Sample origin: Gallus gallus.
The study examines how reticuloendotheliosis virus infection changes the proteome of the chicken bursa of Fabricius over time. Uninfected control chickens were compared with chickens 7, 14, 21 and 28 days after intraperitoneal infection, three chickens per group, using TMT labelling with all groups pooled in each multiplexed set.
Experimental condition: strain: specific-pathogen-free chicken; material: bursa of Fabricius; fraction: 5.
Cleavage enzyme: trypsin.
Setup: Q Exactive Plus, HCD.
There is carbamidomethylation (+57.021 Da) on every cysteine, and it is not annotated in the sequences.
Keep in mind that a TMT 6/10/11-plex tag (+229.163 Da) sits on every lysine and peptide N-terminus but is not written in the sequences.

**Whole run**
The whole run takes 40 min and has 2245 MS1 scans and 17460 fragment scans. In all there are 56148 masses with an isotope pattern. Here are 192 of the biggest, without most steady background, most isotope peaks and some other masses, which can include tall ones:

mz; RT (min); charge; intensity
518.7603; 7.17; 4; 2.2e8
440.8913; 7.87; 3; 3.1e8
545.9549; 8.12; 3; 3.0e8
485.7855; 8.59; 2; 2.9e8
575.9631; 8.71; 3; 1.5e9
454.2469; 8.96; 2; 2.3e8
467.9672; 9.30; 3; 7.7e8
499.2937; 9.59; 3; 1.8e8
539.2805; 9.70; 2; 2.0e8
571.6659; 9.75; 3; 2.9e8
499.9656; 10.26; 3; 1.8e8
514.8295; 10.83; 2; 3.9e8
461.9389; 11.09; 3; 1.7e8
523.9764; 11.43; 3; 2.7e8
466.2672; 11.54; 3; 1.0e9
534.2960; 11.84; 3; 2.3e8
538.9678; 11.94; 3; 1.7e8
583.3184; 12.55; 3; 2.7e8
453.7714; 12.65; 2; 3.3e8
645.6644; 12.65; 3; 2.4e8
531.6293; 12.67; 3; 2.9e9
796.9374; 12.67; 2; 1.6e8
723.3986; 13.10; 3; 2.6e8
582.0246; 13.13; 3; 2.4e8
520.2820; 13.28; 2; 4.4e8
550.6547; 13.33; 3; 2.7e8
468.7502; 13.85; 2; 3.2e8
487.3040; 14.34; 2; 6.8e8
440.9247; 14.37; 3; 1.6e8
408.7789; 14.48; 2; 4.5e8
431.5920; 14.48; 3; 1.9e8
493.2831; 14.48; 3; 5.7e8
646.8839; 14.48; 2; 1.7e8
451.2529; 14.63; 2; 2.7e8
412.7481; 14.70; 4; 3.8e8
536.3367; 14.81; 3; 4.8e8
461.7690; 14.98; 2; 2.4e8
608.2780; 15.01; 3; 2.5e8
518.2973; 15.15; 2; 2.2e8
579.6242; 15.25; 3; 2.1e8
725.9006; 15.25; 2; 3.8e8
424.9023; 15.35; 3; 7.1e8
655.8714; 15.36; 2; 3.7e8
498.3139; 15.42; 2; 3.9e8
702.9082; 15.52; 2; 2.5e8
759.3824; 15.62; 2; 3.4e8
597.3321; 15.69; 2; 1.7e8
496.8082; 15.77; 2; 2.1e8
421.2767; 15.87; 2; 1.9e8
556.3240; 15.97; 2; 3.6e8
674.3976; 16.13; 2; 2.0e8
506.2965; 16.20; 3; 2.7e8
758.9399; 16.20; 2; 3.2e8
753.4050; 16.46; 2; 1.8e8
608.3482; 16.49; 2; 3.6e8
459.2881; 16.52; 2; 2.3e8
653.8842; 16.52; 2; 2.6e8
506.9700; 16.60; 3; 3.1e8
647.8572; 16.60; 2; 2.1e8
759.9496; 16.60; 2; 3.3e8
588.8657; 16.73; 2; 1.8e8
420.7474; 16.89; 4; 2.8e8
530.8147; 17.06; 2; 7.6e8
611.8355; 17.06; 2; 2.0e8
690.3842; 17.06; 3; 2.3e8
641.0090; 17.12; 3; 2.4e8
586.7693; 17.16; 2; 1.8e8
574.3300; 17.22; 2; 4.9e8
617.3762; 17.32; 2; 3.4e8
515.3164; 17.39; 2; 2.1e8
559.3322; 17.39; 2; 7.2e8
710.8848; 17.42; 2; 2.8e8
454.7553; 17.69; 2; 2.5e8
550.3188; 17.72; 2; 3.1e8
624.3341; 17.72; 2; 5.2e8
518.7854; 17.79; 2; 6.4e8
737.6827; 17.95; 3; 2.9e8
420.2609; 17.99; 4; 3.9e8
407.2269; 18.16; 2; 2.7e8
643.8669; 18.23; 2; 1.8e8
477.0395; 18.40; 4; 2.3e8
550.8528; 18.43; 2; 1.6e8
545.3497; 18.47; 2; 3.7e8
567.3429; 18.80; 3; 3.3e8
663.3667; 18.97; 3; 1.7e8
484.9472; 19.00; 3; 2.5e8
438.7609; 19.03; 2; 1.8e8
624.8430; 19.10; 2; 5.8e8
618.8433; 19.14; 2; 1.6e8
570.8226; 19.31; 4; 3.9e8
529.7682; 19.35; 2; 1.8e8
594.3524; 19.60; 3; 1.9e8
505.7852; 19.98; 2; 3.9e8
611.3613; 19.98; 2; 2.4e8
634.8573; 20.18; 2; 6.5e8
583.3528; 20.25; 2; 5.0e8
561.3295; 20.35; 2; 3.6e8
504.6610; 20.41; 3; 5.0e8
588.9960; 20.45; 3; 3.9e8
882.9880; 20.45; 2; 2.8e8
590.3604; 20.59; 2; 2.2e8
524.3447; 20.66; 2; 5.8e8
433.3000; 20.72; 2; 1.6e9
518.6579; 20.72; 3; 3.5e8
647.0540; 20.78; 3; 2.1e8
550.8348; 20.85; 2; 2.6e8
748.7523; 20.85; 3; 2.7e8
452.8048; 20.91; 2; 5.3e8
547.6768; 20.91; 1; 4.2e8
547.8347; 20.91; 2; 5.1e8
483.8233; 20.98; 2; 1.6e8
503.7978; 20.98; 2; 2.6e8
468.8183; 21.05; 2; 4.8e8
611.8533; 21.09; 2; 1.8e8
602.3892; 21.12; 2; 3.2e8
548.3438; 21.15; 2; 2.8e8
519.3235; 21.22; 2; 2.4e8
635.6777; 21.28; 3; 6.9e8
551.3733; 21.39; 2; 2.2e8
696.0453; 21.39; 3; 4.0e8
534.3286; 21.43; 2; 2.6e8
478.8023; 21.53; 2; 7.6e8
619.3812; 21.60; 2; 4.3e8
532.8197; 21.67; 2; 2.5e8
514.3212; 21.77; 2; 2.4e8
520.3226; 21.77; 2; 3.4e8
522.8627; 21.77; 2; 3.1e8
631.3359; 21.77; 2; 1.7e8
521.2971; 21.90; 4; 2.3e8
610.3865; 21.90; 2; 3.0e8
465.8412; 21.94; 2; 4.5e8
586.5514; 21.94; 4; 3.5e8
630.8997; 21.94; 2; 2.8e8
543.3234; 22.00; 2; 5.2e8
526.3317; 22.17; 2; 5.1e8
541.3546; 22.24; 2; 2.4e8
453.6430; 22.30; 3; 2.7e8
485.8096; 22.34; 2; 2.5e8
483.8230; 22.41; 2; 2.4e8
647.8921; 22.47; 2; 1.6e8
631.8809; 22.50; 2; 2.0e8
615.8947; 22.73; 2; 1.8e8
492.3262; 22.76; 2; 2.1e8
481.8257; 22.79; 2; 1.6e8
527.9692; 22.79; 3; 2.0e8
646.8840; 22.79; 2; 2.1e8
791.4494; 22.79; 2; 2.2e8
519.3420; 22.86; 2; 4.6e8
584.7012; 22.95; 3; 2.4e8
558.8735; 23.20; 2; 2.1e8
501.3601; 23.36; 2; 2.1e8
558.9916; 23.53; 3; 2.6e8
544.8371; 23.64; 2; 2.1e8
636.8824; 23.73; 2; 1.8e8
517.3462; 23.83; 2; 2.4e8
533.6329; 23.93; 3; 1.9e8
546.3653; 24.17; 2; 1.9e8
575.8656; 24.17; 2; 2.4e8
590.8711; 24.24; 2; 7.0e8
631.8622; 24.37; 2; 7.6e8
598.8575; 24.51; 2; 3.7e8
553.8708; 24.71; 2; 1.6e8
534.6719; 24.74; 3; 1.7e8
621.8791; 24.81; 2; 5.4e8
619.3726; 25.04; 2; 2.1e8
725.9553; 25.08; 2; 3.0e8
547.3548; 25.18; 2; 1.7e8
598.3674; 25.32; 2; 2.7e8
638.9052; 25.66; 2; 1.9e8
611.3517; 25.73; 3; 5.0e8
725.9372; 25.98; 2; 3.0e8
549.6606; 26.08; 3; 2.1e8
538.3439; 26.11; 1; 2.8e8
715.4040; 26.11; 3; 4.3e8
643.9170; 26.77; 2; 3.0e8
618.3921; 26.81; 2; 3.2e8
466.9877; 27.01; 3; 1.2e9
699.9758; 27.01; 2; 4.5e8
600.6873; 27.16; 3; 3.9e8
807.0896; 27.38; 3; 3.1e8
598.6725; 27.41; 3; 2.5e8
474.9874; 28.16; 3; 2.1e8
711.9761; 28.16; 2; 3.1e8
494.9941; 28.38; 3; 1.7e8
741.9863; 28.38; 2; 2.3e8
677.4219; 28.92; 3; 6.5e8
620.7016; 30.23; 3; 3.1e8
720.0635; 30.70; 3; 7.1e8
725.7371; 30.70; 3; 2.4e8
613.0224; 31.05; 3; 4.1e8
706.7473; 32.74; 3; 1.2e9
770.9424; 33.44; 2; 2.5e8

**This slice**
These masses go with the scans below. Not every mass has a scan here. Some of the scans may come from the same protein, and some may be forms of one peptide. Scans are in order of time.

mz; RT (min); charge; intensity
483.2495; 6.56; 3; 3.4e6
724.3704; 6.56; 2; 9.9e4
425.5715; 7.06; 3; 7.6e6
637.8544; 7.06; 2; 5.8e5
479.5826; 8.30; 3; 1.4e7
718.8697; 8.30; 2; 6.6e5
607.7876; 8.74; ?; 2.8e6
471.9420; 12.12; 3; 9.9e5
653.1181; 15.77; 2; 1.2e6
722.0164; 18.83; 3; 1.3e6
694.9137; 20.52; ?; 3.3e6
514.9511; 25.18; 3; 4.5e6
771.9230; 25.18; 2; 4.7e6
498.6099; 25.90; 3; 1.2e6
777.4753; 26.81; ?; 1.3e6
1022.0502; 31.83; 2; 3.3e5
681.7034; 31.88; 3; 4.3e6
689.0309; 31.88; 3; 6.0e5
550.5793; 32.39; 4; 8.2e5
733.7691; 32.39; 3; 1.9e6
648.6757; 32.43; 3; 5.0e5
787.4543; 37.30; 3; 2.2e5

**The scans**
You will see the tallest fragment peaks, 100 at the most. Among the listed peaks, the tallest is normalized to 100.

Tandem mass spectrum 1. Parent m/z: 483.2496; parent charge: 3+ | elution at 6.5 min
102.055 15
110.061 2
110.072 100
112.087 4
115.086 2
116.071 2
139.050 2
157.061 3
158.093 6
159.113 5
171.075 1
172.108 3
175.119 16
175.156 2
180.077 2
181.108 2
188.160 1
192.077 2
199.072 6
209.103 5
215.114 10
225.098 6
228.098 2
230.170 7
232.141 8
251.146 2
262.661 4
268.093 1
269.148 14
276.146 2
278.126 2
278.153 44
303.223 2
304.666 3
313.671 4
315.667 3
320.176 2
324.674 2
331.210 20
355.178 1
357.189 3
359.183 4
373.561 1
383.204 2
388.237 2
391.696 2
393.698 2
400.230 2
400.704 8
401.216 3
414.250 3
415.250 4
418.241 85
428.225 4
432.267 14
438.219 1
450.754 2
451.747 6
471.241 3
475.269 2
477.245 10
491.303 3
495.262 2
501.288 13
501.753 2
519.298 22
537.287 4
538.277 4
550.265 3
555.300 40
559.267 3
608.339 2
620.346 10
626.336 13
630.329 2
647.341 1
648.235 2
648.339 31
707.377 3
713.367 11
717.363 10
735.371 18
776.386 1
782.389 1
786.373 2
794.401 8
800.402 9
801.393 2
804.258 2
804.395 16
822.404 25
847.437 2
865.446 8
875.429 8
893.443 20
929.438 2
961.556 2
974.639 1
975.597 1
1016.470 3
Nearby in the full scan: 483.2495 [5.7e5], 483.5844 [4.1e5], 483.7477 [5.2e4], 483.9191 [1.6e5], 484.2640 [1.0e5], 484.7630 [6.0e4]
Marked peaks:
mz,ion
175.12,y1 +R
232.14,y2 +G
331.21,y3 +V
418.24,y4 +S
555.30,y5 +H
278.15,y5^2
626.34,y6 +A
313.67,y6^2
713.37,y7 +S
357.19,y7^2
800.40,y8 +S
400.70,y8^2
929.44,y9 +E
1016.47,y10 +S
432.27,b2 +TT
519.30,b3 +S
648.34,b4 +E
735.37,b5 +S
822.40,b6 +S
893.44,b7 +A
559.27,b9^2 +HS
158.09,y1-17
215.11,y2-17
400.23,y4-18
401.22,y4-17
537.29,y5-18
538.28,y5-17
269.15,y5-18^2
304.67,y6-18^2
782.39,y8-18
391.70,y8-18^2
414.25,b2-18
501.29,b3-18
630.33,b4-18
717.36,b5-18
804.40,b6-18
875.43,b7-18
550.27,b9-18^2
303.22,a1
491.30,a3
620.35,a4
707.38,a5
865.45,a7
477.25,prec-18^3
181.11,int(AH-28)
209.10,int(AH)
225.10,int(HS)
102.06,imm E
110.07,imm H
112.09,imm R-17
230.17,whole tag
Call: TTSESSAHSVGR (99%)
Source protein: Protein transport protein sec16 (SEC16A, A0A8V1A7G0)

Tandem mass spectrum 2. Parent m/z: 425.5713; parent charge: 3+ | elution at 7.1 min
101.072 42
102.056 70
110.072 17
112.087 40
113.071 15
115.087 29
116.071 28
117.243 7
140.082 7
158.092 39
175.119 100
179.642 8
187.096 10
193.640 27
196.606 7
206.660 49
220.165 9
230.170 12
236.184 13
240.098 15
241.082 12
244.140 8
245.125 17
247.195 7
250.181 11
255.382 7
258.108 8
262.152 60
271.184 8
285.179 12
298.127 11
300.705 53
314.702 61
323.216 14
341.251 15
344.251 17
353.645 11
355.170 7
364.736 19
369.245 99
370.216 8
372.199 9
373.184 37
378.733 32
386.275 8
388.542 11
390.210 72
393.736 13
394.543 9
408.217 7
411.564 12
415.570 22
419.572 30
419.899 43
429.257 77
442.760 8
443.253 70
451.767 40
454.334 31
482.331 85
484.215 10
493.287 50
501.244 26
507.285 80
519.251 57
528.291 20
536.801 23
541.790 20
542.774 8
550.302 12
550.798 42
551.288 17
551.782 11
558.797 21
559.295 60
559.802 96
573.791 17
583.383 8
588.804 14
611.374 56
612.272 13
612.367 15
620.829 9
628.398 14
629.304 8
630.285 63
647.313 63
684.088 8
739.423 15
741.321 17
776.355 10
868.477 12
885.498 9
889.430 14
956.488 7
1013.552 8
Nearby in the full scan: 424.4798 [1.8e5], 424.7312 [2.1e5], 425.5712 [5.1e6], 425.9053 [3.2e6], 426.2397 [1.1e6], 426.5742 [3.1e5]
Marked peaks:
mz,ion
175.12,y1 +R
262.15,y2 +S
390.21,y3 +Q
519.25,y4 +E
647.31,y5 +Q
776.36,y6 +E
889.43,y7 +L
386.28,b1 +R
193.64,b1^2
250.18,b2^2 +L
628.40,b3 +E
314.70,b3^2
378.73,b4^2 +Q
885.50,b5 +E
443.25,b5^2
1013.55,b6 +Q
507.29,b6^2
550.80,b7^2 +S
158.09,y1-17
244.14,y2-18
245.13,y2-17
372.20,y3-18
373.18,y3-17
187.10,y3-17^2
501.24,y4-18
629.30,y5-18
630.29,y5-17
482.33,b2-17
611.37,b3-17
739.42,b4-17
370.22,b4-17^2
868.48,b5-17
541.79,b7-18^2
419.57,prec-18^3
419.90,prec-17^3
240.10,int(EQ-18)
258.11,int(EQ)
101.07,imm Q
102.06,imm E
112.09,imm R-17
230.17,whole tag
Call: RLEQEQSR (99%)
Source protein: KN motif and ankyrin repeat domains 3 (KANK3, A0A8V1AIP0)

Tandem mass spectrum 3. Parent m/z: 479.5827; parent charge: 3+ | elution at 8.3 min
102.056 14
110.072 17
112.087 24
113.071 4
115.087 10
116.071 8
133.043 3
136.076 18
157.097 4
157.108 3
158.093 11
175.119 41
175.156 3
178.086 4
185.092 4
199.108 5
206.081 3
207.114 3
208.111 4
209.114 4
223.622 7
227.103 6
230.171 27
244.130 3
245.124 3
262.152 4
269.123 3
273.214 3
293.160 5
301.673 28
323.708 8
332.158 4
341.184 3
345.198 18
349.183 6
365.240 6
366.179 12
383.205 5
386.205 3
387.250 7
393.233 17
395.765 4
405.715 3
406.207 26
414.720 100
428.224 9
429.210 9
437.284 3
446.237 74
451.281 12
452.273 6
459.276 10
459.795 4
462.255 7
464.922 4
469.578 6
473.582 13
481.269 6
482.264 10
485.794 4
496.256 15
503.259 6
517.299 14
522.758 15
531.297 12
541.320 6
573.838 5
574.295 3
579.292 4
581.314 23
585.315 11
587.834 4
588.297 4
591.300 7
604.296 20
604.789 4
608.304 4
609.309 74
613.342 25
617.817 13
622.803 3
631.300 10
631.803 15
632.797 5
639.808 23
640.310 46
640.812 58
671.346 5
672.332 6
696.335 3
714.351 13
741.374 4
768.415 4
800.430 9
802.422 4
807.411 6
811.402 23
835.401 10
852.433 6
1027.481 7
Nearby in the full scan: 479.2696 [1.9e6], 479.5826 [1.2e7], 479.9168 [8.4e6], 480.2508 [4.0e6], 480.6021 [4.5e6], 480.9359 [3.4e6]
Marked peaks:
mz,ion
175.12,y1 +R
262.15,y2 +S
349.18,y3 +S
446.24,y4 +P
223.62,y4^2
301.67,y5^2 +R
414.72,y7^2 +PE
522.76,y9^2 +SE
393.23,b1 +Y
609.31,b3 +SE
835.40,b5 +PE
496.26,b6^2 +R
588.30,b8^2 +PS
157.11,y1-18
158.09,y1-17
245.12,y2-17
332.16,y3-17
428.22,y4-18
429.21,y4-17
585.32,y5-17
293.16,y5-17^2
714.35,y6-17
811.40,y7-17
405.72,y7-18^2
406.21,y7-17^2
1027.48,y9-17
462.26,b2-18
591.30,b3-18
579.29,b8-18^2
622.80,b9-18^2
365.24,a1
452.27,a2
581.31,a3
807.41,a5
473.58,prec-18^3
157.10,int(PS-28)
185.09,int(PS)
199.11,int(EP-28)
227.10,int(EP)
383.21,int(PER)
102.06,imm E
112.09,imm R-17
136.08,imm Y
230.17,whole tag
Call: YSEPERPSSR (99%)
Source protein: Protein transport protein sec16 (SEC16A, A0A8V1A7G0)

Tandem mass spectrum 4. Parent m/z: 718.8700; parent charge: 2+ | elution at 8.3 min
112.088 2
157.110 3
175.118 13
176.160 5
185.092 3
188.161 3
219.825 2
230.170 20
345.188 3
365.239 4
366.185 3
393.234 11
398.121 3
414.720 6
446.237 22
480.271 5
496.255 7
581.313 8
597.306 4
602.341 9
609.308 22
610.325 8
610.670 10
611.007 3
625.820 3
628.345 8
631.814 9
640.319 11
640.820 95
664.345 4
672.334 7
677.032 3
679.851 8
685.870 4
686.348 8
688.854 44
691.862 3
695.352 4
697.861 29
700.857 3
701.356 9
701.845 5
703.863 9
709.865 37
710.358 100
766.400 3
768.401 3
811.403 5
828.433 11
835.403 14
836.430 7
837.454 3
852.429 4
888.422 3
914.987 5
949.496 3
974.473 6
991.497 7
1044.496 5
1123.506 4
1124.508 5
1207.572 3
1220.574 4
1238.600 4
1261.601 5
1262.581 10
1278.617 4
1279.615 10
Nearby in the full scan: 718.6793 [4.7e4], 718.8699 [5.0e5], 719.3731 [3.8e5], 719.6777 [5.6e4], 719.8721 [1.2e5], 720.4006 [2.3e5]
The same neutral mass as scan 3, at another charge and at about the same time. Shared peaks include scan 3's b1, b3, b5, b6^2, y1, y4 and y7^2.
Marked peaks:
mz,ion
175.12,y1 +R
446.24,y4 +PSS
602.34,y5 +R
828.43,y7 +PE
414.72,y7^2
1044.50,y9 +SE
393.23,b1 +Y
480.27,b2 +S
609.31,b3 +E
835.40,b5 +PE
991.50,b6 +R
496.26,b6^2
631.81,b9^2 +PSS
157.11,y1-18
811.40,y7-17
974.47,b6-17
365.24,a1
581.31,a3
709.87,prec-18^2
710.36,prec-17^2
185.09,int(PS)
112.09,imm R-17
230.17,whole tag
Call: YSEPERPSSR (99%)
Source protein: Protein transport protein sec16 (SEC16A, A0A8V1A7G0)

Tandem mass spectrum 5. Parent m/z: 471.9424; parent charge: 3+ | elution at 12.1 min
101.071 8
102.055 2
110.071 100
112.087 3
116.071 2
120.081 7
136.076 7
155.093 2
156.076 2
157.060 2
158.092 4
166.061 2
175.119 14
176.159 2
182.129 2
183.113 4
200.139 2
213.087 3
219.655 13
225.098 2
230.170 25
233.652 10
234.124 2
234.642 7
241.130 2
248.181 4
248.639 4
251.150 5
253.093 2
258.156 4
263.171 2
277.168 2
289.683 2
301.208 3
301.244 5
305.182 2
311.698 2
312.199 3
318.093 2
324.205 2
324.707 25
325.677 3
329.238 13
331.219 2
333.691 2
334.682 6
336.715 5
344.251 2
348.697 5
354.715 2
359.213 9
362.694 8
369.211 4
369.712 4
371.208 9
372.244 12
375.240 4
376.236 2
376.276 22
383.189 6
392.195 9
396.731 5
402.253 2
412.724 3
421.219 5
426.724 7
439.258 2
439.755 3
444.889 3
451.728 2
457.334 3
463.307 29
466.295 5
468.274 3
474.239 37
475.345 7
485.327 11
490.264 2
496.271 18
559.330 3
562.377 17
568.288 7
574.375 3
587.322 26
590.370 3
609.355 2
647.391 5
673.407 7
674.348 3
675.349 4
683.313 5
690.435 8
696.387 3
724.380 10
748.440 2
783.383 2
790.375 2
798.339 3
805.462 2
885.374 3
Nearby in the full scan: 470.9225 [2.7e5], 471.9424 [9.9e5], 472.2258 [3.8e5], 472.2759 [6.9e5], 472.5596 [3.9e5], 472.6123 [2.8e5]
Marked peaks:
mz,ion
376.28,y1 +K
463.31,y2 +S
562.38,y3 +V
690.44,y4 +Q
359.21,b1 +E
474.24,b2 +N[+0.9840]
587.32,b3 +L
724.38,b4 +H
362.69,b4^2
426.72,b5^2 +Q
673.41,y4-17
336.72,y4-18^2
331.22,a1
559.33,a3
696.39,a4
251.15,int(LH)
101.07,imm Q
102.06,imm E
110.07,imm H
230.17,whole tag
Call: EN[+0.9840]LHQVSK (99%)
Source protein: Ribosome assembly factor mrt4 (MRTO4, A0A8V0ZDN7)

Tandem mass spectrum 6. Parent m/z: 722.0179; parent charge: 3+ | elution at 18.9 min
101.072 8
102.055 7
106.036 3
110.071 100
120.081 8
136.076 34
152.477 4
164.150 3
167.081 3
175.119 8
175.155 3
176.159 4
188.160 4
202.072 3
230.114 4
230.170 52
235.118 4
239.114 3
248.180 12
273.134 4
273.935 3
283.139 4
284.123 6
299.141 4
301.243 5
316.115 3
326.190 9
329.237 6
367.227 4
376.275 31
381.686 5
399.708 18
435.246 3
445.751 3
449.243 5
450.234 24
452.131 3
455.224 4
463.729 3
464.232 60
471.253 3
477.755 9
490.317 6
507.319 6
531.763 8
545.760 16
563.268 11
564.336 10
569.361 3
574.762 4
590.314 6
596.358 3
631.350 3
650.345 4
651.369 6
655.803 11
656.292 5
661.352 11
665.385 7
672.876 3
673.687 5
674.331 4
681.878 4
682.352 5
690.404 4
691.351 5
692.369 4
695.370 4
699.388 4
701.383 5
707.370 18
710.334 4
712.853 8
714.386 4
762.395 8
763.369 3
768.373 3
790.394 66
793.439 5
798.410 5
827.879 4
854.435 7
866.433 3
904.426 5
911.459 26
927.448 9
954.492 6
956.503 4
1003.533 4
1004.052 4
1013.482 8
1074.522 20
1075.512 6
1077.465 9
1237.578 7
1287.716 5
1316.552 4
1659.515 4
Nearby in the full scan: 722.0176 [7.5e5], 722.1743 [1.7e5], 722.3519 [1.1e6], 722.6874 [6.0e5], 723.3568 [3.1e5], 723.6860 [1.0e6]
Marked peaks:
mz,ion
376.28,y1 +K
490.32,y2 +N
650.35,y3 +C
707.37,y4 +G
854.44,y5 +F
911.46,y6 +G
1074.52,y7 +Y
1237.58,y8 +Y
329.24,b1 +V
590.31,b3 +TC
661.35,b4 +A
790.39,b5 +E
927.45,b6 +H
464.23,b6^2
545.76,b7^2 +Y
655.80,b9^2 +YG
455.22,b6-18^2
301.24,a1
762.40,a5
102.06,imm E
110.07,imm H
120.08,imm F
136.08,imm Y
230.17,whole tag
Call: VTCAEHYYGFGCNK (99%)
Source protein: Delta-like protein (JAG1, E1BTW5)

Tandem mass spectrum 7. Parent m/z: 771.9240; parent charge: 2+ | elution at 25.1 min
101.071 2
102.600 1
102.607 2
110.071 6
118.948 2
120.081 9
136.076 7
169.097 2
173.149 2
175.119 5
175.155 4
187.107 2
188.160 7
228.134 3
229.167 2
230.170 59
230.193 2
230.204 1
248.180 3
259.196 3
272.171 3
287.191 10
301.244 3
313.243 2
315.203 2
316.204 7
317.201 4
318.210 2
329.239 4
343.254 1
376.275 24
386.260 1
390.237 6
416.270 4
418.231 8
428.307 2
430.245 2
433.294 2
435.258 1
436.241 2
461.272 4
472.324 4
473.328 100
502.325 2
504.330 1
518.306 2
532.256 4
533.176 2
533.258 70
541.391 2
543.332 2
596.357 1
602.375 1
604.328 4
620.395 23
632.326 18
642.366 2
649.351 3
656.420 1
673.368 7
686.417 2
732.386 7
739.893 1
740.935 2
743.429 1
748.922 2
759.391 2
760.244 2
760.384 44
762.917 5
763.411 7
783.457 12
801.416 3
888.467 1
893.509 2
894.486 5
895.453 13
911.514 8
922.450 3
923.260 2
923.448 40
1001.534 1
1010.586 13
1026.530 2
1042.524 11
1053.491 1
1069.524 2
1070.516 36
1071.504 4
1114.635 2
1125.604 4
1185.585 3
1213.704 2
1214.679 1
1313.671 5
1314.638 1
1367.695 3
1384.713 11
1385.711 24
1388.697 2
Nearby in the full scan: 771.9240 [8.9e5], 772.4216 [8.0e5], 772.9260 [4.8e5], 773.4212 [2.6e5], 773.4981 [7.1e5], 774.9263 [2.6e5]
Marked peaks:
mz,ion
376.28,y1 +K
473.33,y2 +P
620.40,y3 +F
783.46,y4 +Y
911.51,y5 +Q
1010.59,y6 +V
1125.60,y7 +D
287.19,b1 +G
418.23,b2 +M
533.26,b3 +D
632.33,b4 +V
760.38,b5 +Q
923.45,b6 +Y
1070.52,b7 +F
894.49,y5-17
1053.49,b7-17
259.20,a1
390.24,a2
604.33,a4
732.39,a5
895.45,a6
1042.52,a7
762.92,prec-18^2
763.41,prec-17^2
228.13,int(VQ)
101.07,imm Q
120.08,imm F
136.08,imm Y
230.17,whole tag
Call: GMDVQYFPK (99%)
Source protein: Protein transport protein sec16 (SEC16A, A0A8V1A7G0)

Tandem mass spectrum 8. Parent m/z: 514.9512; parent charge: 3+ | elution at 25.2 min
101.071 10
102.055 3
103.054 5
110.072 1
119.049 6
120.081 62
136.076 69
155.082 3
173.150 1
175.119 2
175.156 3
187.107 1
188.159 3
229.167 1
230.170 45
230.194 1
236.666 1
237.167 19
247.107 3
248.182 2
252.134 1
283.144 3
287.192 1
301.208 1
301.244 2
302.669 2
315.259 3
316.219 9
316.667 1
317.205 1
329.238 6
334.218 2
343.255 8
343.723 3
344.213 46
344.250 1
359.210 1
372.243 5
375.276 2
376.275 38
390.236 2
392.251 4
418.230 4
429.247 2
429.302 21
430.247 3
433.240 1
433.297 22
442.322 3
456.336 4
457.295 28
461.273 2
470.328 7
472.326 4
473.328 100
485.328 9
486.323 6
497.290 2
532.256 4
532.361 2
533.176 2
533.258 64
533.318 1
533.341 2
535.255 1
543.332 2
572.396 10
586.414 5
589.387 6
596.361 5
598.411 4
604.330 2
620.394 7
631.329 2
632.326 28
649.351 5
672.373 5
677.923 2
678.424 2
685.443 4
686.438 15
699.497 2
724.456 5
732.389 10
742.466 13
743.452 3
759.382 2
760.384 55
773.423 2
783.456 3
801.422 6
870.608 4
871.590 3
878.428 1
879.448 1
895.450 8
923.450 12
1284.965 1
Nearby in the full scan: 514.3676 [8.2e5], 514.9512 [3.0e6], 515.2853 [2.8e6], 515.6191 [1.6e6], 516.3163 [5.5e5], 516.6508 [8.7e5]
The same neutral mass as scan 7, in a different charge state and at about the same time. The peaks in common include scan 7's b3, b4, b5, b6, y1, y2, y3 and y4.
Marked peaks:
mz,ion
376.28,y1 +K
473.33,y2 +P
237.17,y2^2
620.39,y3 +F
783.46,y4 +Y
287.19,b1 +G
418.23,b2 +M
533.26,b3 +D
632.33,b4 +V
760.38,b5 +Q
923.45,b6 +Y
390.24,a2
604.33,a4
732.39,a5
895.45,a6
101.07,imm Q
120.08,imm F
136.08,imm Y
230.17,whole tag
Call: GMDVQYFPK (99%)
Source protein: Protein transport protein sec16 (SEC16A, A0A8V1A7G0)

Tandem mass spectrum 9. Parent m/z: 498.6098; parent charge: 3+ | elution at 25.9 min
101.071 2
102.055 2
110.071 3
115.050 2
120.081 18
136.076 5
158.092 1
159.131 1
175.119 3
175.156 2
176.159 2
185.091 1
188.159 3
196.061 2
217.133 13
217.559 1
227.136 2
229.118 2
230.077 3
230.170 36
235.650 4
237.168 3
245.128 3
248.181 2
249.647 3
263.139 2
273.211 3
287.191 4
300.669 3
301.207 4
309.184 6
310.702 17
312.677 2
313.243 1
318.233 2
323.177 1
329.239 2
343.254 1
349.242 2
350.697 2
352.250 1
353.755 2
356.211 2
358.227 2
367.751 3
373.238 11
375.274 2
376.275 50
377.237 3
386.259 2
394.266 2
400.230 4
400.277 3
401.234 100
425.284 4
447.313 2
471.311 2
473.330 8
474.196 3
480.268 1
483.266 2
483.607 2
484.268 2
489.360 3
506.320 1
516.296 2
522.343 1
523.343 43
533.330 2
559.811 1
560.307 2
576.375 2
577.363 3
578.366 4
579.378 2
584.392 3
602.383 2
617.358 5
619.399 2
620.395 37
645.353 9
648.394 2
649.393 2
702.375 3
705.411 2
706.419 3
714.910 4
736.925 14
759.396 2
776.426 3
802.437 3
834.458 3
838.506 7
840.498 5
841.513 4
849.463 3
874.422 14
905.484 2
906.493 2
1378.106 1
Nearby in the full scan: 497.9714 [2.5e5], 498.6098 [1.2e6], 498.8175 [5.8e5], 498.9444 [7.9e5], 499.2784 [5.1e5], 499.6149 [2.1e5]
Marked peaks:
mz,ion
376.28,y1 +K
523.34,y2 +F
620.40,y3 +P
310.70,y3^2
849.46,y6 +GGD
287.19,b1 +G
401.23,b2 +N
645.35,b4 +PF
702.38,b5 +G
759.40,b6 +G
874.42,b7 +D
506.32,y2-17
602.38,y3-18
373.24,a2
617.36,a4
115.05,int(GG)
217.13,int(PF-28)
230.08,int(GGD)
245.13,int(PF)
474.20,int(PFGGD)
120.08,imm F
230.17,whole tag
Call: GNPFGGDPFK (99%)
Source protein: a variant or close relative of Epidermal growth factor receptor substrate 15-like 1 (EPS15L1, A0A8V1AID8)

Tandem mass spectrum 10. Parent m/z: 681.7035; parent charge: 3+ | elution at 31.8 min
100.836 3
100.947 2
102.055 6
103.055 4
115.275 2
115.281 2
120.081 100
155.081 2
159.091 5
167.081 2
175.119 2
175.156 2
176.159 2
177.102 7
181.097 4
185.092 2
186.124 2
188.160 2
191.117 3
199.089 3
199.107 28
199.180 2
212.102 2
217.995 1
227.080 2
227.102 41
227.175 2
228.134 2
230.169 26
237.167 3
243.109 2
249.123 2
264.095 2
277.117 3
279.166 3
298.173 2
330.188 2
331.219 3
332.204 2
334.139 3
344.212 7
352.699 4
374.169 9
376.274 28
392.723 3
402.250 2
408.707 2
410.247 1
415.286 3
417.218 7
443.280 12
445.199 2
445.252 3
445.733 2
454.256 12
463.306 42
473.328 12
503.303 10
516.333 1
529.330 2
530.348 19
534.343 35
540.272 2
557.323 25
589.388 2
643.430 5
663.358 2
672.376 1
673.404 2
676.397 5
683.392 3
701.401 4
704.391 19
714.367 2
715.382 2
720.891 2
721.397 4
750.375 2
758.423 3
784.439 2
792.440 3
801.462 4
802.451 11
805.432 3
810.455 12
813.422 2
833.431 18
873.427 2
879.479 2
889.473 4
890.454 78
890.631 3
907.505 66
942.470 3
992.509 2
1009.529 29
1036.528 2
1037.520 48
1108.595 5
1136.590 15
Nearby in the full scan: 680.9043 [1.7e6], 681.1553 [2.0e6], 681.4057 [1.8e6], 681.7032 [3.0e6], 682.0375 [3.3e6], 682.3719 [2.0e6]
Marked peaks:
mz,ion
376.27,y1 +K
463.31,y2 +S
534.34,y3 +A
810.46,y5 +EF
907.51,y6 +P
454.26,y6^2
344.21,b1 +N
443.28,b2 +V
557.32,b3 +N
704.39,b4 +F
833.43,b5 +E
890.45,b6 +G
1037.52,b7 +F
1136.59,b8 +V
516.33,y3-18
332.20,y4-18^2
792.44,y5-18
445.25,y6-18^2
873.43,b6-17
415.29,a2
529.33,a3
676.40,a4
1009.53,a7
1108.60,a8
199.11,int(PE-28)
227.10,int(PE)
249.12,int(FE-28)
277.12,int(FE)
334.14,int(FEG)
374.17,int(PEF)
102.06,imm E
120.08,imm F
230.17,whole tag
Call: NVNFEGFVPEFASK (99%)
Source protein: Protein transport protein sec16 (SEC16A, A0A8V1A7G0)
Probably co-isolated: TATPTTPTVQNVLINPSLIGPK/4 at m/z 680.90, with y2 473.33, b3 503.30, y3 530.35, y4 643.43, b5 701.40, b6 802.45

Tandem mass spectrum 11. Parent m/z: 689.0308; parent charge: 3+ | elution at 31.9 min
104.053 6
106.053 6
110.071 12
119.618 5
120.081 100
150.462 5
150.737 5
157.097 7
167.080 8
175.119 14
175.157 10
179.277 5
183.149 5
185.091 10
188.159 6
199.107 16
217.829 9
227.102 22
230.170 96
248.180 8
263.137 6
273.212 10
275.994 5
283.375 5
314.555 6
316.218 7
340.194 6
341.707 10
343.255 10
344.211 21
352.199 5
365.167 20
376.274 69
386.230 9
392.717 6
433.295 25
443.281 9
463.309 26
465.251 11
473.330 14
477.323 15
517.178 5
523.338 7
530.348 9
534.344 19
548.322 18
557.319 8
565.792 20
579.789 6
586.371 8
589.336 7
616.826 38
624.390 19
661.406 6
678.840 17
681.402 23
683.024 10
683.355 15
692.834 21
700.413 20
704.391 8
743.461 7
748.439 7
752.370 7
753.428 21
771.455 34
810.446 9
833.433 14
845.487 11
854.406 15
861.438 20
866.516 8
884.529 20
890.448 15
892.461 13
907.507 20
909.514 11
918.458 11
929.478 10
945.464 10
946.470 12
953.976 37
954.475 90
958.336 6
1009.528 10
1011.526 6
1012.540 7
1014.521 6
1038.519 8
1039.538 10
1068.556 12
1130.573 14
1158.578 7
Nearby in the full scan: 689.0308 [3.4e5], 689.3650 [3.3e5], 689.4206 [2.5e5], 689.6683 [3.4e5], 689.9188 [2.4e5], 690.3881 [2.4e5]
Compared with scan 10, this peptide measures about 21.98 Da heavier. Shared peaks include scan 10's b2, b3, b4, b5, b6, y1, y2 and y3. Moved by the same mass, divided by the ion's charge: scan 10's y6 to 929.48, y6^2 to 465.25.
Marked peaks:
mz,ion
376.27,y1 +K
463.31,y2 +S
534.34,y3 +A
681.40,y4 +F
929.48,y6 +PE[+21.9819]
465.25,y6^2
616.83,y9^2 +GFV
861.44,y13^2
344.21,b1 +N
443.28,b2 +V
557.32,b3 +N
704.39,b4 +F
833.43,b5 +E
890.45,b6 +G
1011.53,y7-17
316.22,a1
683.02,prec-18^3
683.36,prec-17^3
120.08,imm F
230.17,whole tag
Call: NVNFEGFVPEFASK, carrying a sodium ion in place of a proton (+21.982 Da) at an undetermined site (90%)
Source protein: Protein transport protein sec16 (SEC16A, A0A8V1A7G0)

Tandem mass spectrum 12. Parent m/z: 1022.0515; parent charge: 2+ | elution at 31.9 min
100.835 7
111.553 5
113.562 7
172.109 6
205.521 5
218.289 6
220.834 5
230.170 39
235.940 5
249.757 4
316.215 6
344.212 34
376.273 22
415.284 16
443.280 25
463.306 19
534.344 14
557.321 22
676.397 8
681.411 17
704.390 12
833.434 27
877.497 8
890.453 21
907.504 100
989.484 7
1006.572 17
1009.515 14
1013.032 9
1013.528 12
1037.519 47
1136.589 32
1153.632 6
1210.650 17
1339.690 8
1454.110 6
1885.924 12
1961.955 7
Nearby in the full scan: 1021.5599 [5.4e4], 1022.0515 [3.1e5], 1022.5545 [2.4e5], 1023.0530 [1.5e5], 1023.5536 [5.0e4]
The same neutral mass as scan 10, at another charge and at about the same time. The peaks in common include scan 10's b5, b6, b7, b8, y1, y2, y3 and y6.
Marked peaks:
mz,ion
376.27,y1 +K
463.31,y2 +S
534.34,y3 +A
681.41,y4 +F
907.50,y6 +PE
1006.57,y7 +V
1153.63,y8 +F
344.21,b1 +N
443.28,b2 +V
557.32,b3 +N
704.39,b4 +F
833.43,b5 +E
890.45,b6 +G
1037.52,b7 +F
1136.59,b8 +V
316.22,a1
415.28,a2
676.40,a4
1013.03,prec-18^2
1013.53,prec-17^2
230.17,whole tag
Call: NVNFEGFVPEFASK (99%)
Source protein: Protein transport protein sec16 (SEC16A, A0A8V1A7G0)

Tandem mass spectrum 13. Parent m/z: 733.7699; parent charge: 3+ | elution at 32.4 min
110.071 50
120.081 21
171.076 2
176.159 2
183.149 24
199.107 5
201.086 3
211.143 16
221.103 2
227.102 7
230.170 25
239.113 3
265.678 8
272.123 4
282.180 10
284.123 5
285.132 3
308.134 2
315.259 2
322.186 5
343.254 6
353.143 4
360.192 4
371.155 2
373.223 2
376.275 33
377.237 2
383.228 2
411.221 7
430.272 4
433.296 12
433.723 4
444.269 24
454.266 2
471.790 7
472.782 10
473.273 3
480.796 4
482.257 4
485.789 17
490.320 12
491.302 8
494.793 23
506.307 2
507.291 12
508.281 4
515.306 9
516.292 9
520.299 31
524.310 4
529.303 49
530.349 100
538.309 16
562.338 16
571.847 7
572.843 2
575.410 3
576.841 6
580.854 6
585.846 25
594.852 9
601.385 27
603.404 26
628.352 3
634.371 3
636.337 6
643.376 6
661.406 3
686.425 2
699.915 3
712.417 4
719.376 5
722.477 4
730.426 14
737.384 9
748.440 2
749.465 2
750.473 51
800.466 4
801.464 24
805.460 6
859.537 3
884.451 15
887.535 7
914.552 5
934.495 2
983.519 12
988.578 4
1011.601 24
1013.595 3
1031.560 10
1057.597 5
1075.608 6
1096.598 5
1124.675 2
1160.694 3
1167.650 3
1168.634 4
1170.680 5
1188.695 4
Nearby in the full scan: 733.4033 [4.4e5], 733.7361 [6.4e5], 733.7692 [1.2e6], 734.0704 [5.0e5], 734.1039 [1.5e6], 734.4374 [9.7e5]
Marked peaks:
mz,ion
376.28,y1 +K
433.30,y2 +G
530.35,y3 +P
265.68,y3^2
601.39,y4 +A
730.43,y5 +E
801.46,y6 +A
914.55,y7 +I
1011.60,y8 +P
506.31,y8^2
1124.68,y9 +L
343.25,b1 +L
490.32,b2 +F
603.40,b3 +I
750.47,b4 +F
887.54,b5 +H
444.27,b5^2
988.58,b6 +T
494.79,b6^2
1075.61,b7 +S
538.31,b7^2
1188.70,b8 +L
594.85,b8^2
643.38,b9^2 +P
699.92,b10^2 +I
712.42,y5-18
485.79,b6-18^2
1057.60,b7-18
529.30,b7-18^2
1170.68,b8-18
585.85,b8-18^2
634.37,b9-18^2
315.26,a1
575.41,a3
722.48,a4
859.54,a5
1160.69,a8
183.15,int(LP-28)
201.09,int(AE)
211.14,int(LP)
221.10,int(HT-18)
239.11,int(HT)
272.12,int(AEA)
282.18,int(PIA)
285.13,int(FH)
411.22,int(PIAE)
482.26,int(PIAEA)
110.07,imm H
120.08,imm F
230.17,whole tag
Call: LFIFHTSLPIAEAPGK (99%)
Source protein: SEC24 homolog C, COPII coat complex component (SEC24C, E1BUD8)

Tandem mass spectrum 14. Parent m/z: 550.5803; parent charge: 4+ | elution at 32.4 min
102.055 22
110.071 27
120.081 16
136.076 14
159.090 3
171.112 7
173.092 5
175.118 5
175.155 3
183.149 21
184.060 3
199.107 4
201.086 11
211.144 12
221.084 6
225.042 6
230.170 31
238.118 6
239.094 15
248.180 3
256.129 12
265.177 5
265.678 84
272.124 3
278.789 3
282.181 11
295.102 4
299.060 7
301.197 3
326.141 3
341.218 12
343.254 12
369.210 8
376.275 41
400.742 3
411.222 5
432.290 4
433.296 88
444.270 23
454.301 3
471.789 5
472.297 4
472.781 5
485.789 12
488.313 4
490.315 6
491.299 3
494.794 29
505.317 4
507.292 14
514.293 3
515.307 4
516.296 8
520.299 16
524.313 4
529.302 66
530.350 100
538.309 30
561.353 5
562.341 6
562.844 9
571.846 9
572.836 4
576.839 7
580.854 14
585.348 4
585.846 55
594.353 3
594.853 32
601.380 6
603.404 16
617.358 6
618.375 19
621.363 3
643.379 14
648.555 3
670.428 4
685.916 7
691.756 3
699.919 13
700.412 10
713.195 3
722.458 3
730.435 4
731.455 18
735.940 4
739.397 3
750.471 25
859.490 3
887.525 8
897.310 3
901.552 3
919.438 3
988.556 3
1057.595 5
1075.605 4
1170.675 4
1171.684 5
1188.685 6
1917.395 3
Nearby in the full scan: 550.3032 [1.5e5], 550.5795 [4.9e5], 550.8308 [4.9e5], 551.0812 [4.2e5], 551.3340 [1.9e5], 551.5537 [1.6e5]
Same neutral mass as scan 13, in a different charge state and at about the same time. Recurring here: that scan's b9^2, b10^2, y1, y2, y3, y3^2, y4 and y5.
Marked peaks:
mz,ion
376.28,y1 +K
433.30,y2 +G
530.35,y3 +P
265.68,y3^2
601.38,y4 +A
301.20,y4^2
730.44,y5 +E
562.84,y9^2
343.25,b1 +L
490.32,b2 +F
603.40,b3 +I
750.47,b4 +F
887.53,b5 +H
444.27,b5^2
494.79,b6^2 +T
1075.61,b7 +S
538.31,b7^2
1188.69,b8 +L
594.85,b8^2
643.38,b9^2 +P
699.92,b10^2 +I
485.79,b6-18^2
1057.60,b7-18
529.30,b7-18^2
1170.68,b8-18
585.85,b8-18^2
173.09,int(AE-28)
183.15,int(LP-28)
201.09,int(AE)
211.14,int(LP)
272.12,int(AEA)
282.18,int(PIA)
411.22,int(PIAE)
102.06,imm E
110.07,imm H
120.08,imm F
230.17,whole tag
1171.68,b8-18+i
Call: LFIFHTSLPIAEAPGK (99%)
Source protein: SEC24 homolog C, COPII coat complex component (SEC24C, E1BUD8)

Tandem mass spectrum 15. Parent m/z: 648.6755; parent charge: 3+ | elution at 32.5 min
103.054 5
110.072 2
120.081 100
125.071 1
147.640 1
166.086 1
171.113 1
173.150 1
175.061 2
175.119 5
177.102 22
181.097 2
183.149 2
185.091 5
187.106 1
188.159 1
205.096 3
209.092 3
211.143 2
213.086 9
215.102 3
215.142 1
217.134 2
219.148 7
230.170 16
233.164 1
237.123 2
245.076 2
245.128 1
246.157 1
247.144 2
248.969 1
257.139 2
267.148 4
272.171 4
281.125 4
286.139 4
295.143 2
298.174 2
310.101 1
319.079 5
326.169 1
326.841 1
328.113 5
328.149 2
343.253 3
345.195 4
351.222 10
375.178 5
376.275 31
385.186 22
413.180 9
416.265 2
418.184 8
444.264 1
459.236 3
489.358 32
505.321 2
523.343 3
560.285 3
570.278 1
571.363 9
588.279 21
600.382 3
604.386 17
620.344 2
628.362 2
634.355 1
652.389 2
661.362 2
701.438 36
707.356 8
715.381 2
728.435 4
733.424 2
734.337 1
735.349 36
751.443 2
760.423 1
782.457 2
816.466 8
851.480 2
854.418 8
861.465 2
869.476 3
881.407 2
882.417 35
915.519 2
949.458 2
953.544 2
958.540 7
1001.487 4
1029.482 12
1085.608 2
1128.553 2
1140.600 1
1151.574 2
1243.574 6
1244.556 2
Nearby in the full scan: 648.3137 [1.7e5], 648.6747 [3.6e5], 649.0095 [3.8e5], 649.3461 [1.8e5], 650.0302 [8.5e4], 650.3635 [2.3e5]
Marked peaks:
mz,ion
376.28,y1 +K
489.36,y2 +I
604.39,y3 +D
701.44,y4 +P
351.22,y4^2
816.47,y5 +D
915.52,y6 +V
345.20,b1 +D
459.24,b2 +N
588.28,b3 +E
735.35,b4 +F
882.42,b5 +F
1029.48,b6 +F
1128.55,b7 +V
1243.57,b8 +D
570.28,b3-18
560.29,a3
707.36,a4
854.42,a5
1001.49,a6
185.09,int(DP-28)
187.11,int(VD-28)
213.09,int(DP)
215.10,int(VD)
219.15,int(FV-28)
247.14,int(FV)
267.15,int(FF-28)
295.14,int(FF)
326.17,int(PDI)
328.11,int(DPD)
120.08,imm F
230.17,whole tag
Call: DNEFFFVDPDIK (99%)
Source protein: Tyrosine-protein phosphatase non-receptor type 13 (PTPN13, A0A8V0XAP8)

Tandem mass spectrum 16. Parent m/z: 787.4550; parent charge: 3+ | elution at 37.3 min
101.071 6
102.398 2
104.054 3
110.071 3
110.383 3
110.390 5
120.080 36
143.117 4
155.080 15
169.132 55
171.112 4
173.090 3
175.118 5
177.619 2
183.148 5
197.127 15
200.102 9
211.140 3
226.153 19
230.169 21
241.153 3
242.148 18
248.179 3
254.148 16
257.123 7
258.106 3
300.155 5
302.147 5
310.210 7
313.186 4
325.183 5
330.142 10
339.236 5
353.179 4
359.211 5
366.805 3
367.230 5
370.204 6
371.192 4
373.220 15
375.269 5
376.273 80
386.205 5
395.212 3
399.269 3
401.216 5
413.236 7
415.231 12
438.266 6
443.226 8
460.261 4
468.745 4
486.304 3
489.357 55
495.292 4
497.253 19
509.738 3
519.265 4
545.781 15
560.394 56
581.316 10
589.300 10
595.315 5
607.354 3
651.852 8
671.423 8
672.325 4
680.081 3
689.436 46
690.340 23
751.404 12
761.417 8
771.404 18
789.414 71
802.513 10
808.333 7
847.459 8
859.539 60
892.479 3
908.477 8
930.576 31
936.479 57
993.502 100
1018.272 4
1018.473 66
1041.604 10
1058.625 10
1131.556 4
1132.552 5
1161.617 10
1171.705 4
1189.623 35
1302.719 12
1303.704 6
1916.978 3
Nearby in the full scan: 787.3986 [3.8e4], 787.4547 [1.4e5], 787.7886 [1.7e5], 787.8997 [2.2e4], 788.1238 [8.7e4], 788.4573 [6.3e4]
Marked peaks:
mz,ion
376.27,y1 +K
489.36,y2 +L
560.39,y3 +A
689.44,y4 +E
802.51,y5 +L
859.54,y6 +G
930.58,y7 +A
1058.63,y8 +Q
359.21,b1 +E
460.26,b2 +T
589.30,b3 +E
690.34,b4 +T
789.41,b5 +V
936.48,b6 +F
993.50,b7 +G
1189.62,b9 +PV
671.42,y4-18
1041.60,y8-17
771.40,b5-18
761.42,a5
143.12,int(GL-28)
155.08,int(GP)
169.13,int(PV-28)
171.11,int(GL)
197.13,int(PV)
200.10,int(QA)
242.15,int(IQ)
254.15,int(GPV)
257.12,int(QAG)
300.16,int(GLE)
302.15,int(FGP)
310.21,int(PVI)
313.19,int(IQA)
367.23,int(GPVI)
370.20,int(IQAG)
371.19,int(AGLE)
401.22,int(VFGP)
438.27,int(PVIQ)
101.07,imm Q
120.08,imm F
230.17,whole tag
Call: ETETVFGPVIQAGLEALK (99%)
Source protein: SEC24 homolog C, COPII coat complex component (SEC24C, E1BUD8)

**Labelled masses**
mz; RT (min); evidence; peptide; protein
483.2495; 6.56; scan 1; TTSESSAHSVGR; SEC16A
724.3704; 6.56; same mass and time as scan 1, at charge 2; TTSESSAHSVGR; SEC16A
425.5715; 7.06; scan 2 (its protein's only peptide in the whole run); RLEQEQSR; KANK3 (rests on one peptide)
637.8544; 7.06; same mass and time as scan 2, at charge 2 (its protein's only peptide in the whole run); RLEQEQSR; KANK3 (rests on one peptide)
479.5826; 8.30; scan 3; YSEPERPSSR; SEC16A
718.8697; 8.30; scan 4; YSEPERPSSR; SEC16A
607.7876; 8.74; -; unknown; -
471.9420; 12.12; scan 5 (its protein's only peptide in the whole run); EN[+0.9840]LHQVSK; MRTO4 (rests on one peptide)
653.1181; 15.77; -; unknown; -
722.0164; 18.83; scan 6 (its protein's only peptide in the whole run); VTCAEHYYGFGCNK; JAG1 (rests on one peptide)
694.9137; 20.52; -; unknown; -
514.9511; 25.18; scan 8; GMDVQYFPK; SEC16A
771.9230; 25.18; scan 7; GMDVQYFPK; SEC16A
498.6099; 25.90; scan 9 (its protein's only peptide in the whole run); GNPFGGDPFK; a variant or close relative of EPS15L1 (rests on one peptide)
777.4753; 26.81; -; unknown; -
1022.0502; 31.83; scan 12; NVNFEGFVPEFASK; SEC16A
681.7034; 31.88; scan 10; NVNFEGFVPEFASK; SEC16A
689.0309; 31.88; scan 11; NVNFEGFVPEFASK plus a sodium ion in place of a proton (+21.982 Da), site not determined; SEC16A
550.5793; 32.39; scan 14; LFIFHTSLPIAEAPGK; SEC24C
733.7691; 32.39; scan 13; LFIFHTSLPIAEAPGK; SEC24C
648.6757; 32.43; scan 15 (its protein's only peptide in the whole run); DNEFFFVDPDIK; PTPN13 (rests on one peptide)
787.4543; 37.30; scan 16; ETETVFGPVIQAGLEALK; SEC24C

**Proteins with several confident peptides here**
- Scans 1, 3, 4, 7, 8, 10, 11 and 12: 4 peptides of Protein transport protein sec16 (SEC16A, A0A8V1A7G0). These scans cover residues 436-444, 977-990, 1281-1290 and 2158-2169 of its 2456 residues.
- Scans 13, 14 and 16: 2 peptides of SEC24 homolog C, COPII coat complex component (SEC24C, E1BUD8). These scans cover residues 639-656 and 664-679 of its 1119 residues.